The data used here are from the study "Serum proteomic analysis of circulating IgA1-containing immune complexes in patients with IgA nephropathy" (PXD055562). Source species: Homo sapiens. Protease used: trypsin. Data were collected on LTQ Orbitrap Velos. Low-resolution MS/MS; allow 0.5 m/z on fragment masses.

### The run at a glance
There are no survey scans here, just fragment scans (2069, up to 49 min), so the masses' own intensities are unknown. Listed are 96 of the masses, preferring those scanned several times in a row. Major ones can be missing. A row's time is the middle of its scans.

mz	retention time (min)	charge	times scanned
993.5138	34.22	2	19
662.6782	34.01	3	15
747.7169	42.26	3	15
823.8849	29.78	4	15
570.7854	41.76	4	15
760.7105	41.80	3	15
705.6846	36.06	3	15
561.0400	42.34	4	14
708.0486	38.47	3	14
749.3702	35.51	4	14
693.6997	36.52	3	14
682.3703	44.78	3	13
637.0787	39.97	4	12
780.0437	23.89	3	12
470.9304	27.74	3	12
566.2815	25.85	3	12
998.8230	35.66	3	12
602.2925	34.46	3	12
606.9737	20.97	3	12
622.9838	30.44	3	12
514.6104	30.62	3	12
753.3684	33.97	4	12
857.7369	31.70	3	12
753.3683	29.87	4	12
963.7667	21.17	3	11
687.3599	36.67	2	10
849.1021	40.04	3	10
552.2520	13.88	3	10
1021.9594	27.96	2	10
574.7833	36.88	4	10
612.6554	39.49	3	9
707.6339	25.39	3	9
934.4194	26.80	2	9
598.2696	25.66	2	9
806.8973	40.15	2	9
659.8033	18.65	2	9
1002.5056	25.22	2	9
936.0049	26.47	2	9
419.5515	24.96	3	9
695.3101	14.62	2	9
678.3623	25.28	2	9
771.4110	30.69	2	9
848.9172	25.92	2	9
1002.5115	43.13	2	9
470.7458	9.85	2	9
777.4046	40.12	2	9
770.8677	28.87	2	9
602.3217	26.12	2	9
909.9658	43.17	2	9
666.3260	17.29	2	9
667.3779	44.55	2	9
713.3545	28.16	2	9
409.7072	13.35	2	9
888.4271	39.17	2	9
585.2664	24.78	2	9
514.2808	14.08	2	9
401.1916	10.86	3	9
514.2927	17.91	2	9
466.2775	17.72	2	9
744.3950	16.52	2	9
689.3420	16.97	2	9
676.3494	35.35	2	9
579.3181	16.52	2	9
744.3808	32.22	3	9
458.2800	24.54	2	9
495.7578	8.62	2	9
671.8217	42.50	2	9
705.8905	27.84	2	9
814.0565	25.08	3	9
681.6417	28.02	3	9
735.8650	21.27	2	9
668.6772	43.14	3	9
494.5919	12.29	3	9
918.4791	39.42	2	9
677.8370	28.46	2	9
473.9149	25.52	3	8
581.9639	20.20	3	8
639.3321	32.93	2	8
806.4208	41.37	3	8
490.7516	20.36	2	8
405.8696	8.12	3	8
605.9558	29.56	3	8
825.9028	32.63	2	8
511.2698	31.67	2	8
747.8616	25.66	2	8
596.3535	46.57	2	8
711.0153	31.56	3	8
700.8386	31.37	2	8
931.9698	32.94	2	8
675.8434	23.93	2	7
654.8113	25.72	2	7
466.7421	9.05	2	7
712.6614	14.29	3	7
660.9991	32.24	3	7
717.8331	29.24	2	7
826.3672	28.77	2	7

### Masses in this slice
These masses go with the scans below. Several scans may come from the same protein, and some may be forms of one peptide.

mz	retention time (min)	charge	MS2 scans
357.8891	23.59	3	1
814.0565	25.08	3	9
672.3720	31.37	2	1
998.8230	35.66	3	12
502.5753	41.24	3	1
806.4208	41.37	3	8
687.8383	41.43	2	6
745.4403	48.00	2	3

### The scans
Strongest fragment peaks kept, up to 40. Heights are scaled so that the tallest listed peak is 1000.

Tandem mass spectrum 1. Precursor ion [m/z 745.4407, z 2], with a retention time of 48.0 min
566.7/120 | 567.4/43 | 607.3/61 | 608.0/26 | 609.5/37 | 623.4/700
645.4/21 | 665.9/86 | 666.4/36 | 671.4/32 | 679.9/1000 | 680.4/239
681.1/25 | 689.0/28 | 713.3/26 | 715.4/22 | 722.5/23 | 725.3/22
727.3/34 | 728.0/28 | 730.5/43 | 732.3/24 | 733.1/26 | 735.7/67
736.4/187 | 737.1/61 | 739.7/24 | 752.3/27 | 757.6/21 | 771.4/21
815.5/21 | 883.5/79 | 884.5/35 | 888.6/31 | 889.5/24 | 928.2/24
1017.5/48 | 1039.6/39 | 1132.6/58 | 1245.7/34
Sequence: LSLHRPALEDLLL (secure, 99%)
Protein: Immunoglobulin heavy constant alpha 1 (IGHA1, P01876) (or a close relative)
Interpreted peaks: 566.7 b10^2, 607.3 b5, 623.4 b11^2, 645.4 y11^2, 679.9 b12^2 or y12-18^2, 689.0 y12^2, 715.4 y6, 736.4 prec-18^2, 883.5 y8, 884.5 y8 isotope, 888.6 b8, 1017.5 b9, 1039.6 y9, 1132.6 b10, 1245.7 b11

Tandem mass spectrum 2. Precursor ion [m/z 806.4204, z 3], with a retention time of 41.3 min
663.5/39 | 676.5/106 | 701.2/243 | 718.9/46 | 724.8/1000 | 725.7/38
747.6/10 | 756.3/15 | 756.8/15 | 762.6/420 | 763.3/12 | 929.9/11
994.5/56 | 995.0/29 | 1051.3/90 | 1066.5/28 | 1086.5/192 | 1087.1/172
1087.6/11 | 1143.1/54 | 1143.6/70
Sequence: SGNTFRPEVHLLPPPSEELALN (probable, 90%)
Protein: Immunoglobulin heavy constant alpha 1 (IGHA1, P01876) (or a close relative)
Interpreted peaks: 676.5 b12^2, 701.2 b19^3, 724.8 b13^2 or b20^3, 762.6 b21^3, 994.5 b18^2, 1051.3 b19^2, 1066.5 y10, 1086.5 b20^2, 1143.1 b21^2

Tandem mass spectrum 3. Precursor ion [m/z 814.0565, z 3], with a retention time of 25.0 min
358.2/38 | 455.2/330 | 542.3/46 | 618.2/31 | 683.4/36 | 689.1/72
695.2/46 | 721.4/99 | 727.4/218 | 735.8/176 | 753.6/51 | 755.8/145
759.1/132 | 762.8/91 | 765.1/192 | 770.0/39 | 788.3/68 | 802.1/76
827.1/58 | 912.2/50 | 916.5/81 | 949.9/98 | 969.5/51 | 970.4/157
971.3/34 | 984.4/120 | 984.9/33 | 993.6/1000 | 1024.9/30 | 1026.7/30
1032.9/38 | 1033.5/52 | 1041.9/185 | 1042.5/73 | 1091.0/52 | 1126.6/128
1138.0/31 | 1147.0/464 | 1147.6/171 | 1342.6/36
Sequence: GMADQDGLKPTIDKPSEDSPPLE (secure, 99%)
Protein: Inter-alpha-trypsin inhibitor heavy chain H1 (ITIH1, P19827)
Interpreted peaks: 358.2 y3, 455.2 y4, 542.3 y5, 618.2 b6, 695.2 b20^3, 735.8 b14^2, 762.8 y14^2, 765.1 b22^3, 788.3 b8, 827.1 y15^2, 912.2 y17^2, 916.5 b9, 949.9 b18^2, 969.5 y18^2, 970.4 y9, 971.3 y9 isotope, 984.4 b19-18^2, 993.6 b19^2, 1041.9 b20^2, 1126.6 y21^2, 1147.0 b22^2, 1342.6 b13

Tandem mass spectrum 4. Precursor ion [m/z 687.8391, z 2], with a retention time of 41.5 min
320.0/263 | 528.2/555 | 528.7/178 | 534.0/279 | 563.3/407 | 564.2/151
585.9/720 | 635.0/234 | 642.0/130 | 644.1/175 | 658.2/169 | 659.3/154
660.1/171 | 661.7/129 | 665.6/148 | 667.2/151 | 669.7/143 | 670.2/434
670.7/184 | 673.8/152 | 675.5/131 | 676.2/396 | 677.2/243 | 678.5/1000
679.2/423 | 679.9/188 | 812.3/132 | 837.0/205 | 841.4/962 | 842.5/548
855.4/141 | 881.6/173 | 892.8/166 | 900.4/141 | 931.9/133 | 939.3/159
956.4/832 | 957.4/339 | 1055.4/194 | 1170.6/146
Sequence: GFDVDYDFLKR (secure, 99%)
Protein: Inter-alpha-trypsin inhibitor heavy chain H2 (ITIH2, P19823)
Interpreted peaks: 320.0 b3, 528.2 y8^2, 534.0 b5, 563.3 y4, 564.2 y4 isotope, 585.9 y9^2, 812.3 b7, 841.4 y6, 842.5 y6 isotope, 956.4 y7, 957.4 y7 isotope, 1055.4 y8, 1170.6 y9

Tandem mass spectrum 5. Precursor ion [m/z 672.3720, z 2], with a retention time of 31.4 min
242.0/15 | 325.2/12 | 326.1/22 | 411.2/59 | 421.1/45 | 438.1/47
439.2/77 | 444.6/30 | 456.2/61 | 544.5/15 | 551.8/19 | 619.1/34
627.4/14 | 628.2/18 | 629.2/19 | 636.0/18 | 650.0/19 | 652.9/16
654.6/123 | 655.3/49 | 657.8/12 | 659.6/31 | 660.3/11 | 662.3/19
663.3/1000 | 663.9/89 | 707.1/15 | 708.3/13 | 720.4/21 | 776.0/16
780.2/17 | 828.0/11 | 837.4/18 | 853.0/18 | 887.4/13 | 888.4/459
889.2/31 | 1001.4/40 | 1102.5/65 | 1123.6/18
Sequence: QLTLPATQCLAGK (secure, 99%)
Protein: Immunoglobulin heavy constant alpha 1 (IGHA1, P01876)
Interpreted peaks: 326.1 b3-17, 438.1 b4-18, 439.2 b4-17, 444.6 y9^2, 456.2 b4, 619.1 y6, 663.3 prec-18^2, 720.4 y7, 888.4 y9, 1001.4 y10, 1102.5 y11

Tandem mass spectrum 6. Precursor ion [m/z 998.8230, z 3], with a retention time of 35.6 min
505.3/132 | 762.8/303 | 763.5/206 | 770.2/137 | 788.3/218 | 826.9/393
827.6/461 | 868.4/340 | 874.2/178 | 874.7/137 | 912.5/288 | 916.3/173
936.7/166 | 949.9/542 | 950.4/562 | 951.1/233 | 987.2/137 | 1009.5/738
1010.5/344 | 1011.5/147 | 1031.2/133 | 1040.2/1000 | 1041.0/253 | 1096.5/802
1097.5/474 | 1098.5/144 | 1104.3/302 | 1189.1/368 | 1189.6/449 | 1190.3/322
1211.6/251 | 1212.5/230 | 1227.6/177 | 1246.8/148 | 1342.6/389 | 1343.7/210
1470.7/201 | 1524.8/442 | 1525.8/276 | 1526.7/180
Against scan 3, this peptide measures about 554.30 Da heavier. The peaks in common include scan 3's b8, b9 and b13. Moved by the same mass, divided by the ion's charge: that scan's y3 to 912.5 (y8 here), y4 to 1009.5 (y9 here), y5 to 1096.5 (y10 here), y9 to 1524.8 (y14 here), y14^2 to 1040.2 (y19^2 here).
Sequence: GMADQDGLKPTIDKPSEDSPPLEMLGPR (probable, 90%)
Protein: Inter-alpha-trypsin inhibitor heavy chain H1 (ITIH1, P19827)
Interpreted peaks: 505.3 y9^2, 762.8 y14^2, 770.2 b8-18, 788.3 b8, 826.9 y15^2, 874.2 y24^3, 912.5 y8, 916.3 b9, 950.4 b18^2, 1009.5 y9, 1010.5 y9 isotope, 1031.2 y19-18^2, 1040.2 y19^2, 1096.5 y10, 1097.5 y10 isotope, 1104.3 y20^2, 1189.6 y22^2, 1211.6 y11, 1212.5 y11 isotope, 1227.6 b12, 1246.8 y23^2, 1342.6 b13, 1343.7 b13 isotope, 1470.7 b14, 1524.8 y14, 1525.8 y14 isotope

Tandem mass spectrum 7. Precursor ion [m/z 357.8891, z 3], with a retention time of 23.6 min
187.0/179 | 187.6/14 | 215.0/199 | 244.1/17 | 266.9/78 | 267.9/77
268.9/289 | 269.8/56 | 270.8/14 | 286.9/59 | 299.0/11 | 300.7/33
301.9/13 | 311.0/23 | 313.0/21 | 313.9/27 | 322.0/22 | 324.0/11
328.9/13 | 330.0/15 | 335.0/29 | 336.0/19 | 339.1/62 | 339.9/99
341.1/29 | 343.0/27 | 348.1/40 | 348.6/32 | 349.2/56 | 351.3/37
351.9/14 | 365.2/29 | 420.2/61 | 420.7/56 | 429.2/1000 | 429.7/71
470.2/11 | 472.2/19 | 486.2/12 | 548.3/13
Sequence: TIQELLAKR (secure, 99%)
Protein: Inter-alpha-trypsin inhibitor heavy chain H1 (ITIH1, P19827)
Interpreted peaks: 187.0 a2, 215.0 b2, 300.7 y5^2, 365.2 y6^2, 429.2 y7^2

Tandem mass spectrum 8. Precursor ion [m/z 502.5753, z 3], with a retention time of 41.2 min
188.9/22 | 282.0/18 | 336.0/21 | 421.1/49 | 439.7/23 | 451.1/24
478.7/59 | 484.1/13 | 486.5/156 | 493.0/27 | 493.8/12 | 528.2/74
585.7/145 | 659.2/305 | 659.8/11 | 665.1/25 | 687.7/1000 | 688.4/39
Compared with scan 4, the neutral mass is about 131.04 Da heavier. Recurring here: that scan's y8^2 and y9^2. Shifted by that mass: that scan's b3 to 451.1 (b4 here), b5 to 665.1 (b6 here).
Sequence: MGFDVDYDFLKR (secure, 99%)
Protein: Inter-alpha-trypsin inhibitor heavy chain H2 (ITIH2, P19823)
Interpreted peaks: 188.9 b2, 336.0 b3, 421.1 y6^2, 451.1 b4, 478.7 y7^2, 528.2 y8^2, 585.7 y9^2, 659.2 y10^2, 665.1 b6, 687.7 y11^2

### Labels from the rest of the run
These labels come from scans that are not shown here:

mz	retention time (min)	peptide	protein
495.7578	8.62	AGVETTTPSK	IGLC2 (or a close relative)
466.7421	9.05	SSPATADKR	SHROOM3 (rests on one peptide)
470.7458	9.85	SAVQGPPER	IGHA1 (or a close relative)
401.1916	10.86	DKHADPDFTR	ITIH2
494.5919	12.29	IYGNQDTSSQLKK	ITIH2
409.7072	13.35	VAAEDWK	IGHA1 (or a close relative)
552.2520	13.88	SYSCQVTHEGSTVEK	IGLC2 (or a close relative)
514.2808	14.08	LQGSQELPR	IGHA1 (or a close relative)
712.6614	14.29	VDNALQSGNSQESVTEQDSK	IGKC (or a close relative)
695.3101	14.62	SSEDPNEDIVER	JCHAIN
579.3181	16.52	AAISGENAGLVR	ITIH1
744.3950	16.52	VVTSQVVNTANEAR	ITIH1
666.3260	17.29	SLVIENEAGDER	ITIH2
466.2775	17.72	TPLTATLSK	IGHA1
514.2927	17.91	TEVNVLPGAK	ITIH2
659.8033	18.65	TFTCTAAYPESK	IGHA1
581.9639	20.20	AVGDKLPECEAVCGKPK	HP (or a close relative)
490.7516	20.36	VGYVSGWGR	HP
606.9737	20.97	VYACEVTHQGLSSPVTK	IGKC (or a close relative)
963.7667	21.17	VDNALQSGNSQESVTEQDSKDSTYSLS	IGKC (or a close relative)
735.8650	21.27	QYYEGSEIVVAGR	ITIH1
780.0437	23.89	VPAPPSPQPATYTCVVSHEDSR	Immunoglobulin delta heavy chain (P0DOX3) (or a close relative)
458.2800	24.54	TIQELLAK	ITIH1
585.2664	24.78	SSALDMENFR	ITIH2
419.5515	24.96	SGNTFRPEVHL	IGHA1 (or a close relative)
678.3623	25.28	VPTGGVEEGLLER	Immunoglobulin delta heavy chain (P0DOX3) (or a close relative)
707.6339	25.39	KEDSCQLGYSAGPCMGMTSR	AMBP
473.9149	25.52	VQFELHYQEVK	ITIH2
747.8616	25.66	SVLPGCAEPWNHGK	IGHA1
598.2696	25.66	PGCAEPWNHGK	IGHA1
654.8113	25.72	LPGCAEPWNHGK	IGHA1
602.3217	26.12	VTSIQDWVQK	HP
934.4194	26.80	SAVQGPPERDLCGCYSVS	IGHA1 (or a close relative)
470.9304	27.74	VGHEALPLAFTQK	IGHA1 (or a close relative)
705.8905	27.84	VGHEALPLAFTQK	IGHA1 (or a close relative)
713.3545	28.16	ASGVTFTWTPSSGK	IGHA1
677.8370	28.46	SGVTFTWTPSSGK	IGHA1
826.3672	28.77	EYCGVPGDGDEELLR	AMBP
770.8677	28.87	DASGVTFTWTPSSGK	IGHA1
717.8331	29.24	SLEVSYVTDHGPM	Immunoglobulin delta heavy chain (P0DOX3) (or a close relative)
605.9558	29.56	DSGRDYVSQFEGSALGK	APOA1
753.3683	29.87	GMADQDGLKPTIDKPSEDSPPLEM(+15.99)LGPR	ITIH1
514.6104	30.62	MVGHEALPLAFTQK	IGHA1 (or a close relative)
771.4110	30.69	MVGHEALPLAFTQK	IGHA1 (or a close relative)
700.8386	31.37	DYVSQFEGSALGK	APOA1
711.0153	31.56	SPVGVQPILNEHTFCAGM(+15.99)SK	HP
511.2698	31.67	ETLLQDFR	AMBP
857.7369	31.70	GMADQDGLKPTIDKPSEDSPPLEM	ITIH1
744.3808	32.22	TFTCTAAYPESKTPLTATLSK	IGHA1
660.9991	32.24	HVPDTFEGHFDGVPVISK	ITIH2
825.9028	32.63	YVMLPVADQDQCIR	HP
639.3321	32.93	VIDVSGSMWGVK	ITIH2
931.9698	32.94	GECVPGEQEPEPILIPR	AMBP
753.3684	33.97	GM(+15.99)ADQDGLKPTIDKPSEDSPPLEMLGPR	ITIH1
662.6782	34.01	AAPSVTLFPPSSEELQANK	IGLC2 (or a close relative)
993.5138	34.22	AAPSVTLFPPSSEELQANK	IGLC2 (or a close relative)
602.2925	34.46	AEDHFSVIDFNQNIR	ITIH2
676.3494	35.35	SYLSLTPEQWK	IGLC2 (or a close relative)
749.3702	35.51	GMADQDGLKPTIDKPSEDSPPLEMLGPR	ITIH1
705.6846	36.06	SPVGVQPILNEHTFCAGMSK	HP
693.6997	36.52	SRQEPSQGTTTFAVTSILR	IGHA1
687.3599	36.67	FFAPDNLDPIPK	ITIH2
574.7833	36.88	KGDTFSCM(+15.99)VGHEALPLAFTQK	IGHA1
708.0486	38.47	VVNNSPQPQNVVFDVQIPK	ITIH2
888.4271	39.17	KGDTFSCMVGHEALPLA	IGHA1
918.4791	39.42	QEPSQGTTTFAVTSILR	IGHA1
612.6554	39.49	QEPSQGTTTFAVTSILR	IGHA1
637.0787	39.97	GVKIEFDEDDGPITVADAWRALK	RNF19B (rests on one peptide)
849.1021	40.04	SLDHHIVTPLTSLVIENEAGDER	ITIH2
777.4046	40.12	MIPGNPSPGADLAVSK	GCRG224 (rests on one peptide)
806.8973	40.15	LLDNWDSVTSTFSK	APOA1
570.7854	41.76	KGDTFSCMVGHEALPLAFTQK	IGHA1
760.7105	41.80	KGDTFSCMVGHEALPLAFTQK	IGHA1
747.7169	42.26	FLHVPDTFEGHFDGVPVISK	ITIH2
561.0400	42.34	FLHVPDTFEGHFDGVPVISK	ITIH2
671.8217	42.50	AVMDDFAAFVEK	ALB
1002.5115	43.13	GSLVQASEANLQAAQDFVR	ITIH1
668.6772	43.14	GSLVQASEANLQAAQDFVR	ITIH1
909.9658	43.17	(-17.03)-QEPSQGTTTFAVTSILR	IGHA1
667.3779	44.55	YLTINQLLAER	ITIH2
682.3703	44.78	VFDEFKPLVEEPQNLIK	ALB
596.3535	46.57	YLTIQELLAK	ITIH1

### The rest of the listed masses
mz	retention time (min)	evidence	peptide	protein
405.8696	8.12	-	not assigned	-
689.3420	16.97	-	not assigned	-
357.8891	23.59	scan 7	TIQELLAKR	ITIH1
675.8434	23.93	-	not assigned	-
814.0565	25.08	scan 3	GMADQDGLKPTIDKPSEDSPPLE	ITIH1
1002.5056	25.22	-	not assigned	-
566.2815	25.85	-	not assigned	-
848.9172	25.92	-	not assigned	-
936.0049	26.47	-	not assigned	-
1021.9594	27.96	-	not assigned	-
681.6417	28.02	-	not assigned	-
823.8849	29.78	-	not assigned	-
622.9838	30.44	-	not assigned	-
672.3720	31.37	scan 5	QLTLPATQCLAGK	IGHA1
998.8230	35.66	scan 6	GMADQDGLKPTIDKPSEDSPPLEMLGPR	ITIH1
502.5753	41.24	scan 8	MGFDVDYDFLKR	ITIH2
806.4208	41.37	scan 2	SGNTFRPEVHLLPPPSEELALN	IGHA1 (or a close relative)
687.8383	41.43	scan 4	GFDVDYDFLKR	ITIH2
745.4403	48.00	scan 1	LSLHRPALEDLLL	IGHA1 (or a close relative)

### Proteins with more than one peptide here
- Scans 1, 2 and 5: 3 peptides of Immunoglobulin heavy constant alpha 1 (IGHA1, P01876). These scans cover residues 69-81, 127-139 and 222-243 of its 398 residues. 2 of the peptides could also come from a close relative.
- Scans 3, 6 and 7: 3 peptides of Inter-alpha-trypsin inhibitor heavy chain H1 (ITIH1, P19827). These scans cover residues 570-578 and 613-640 of its 911 residues.
- Scans 4 and 8: 2 peptides of Inter-alpha-trypsin inhibitor heavy chain H2 (ITIH2, P19823). These scans cover residues 453-464 of its 946 residues.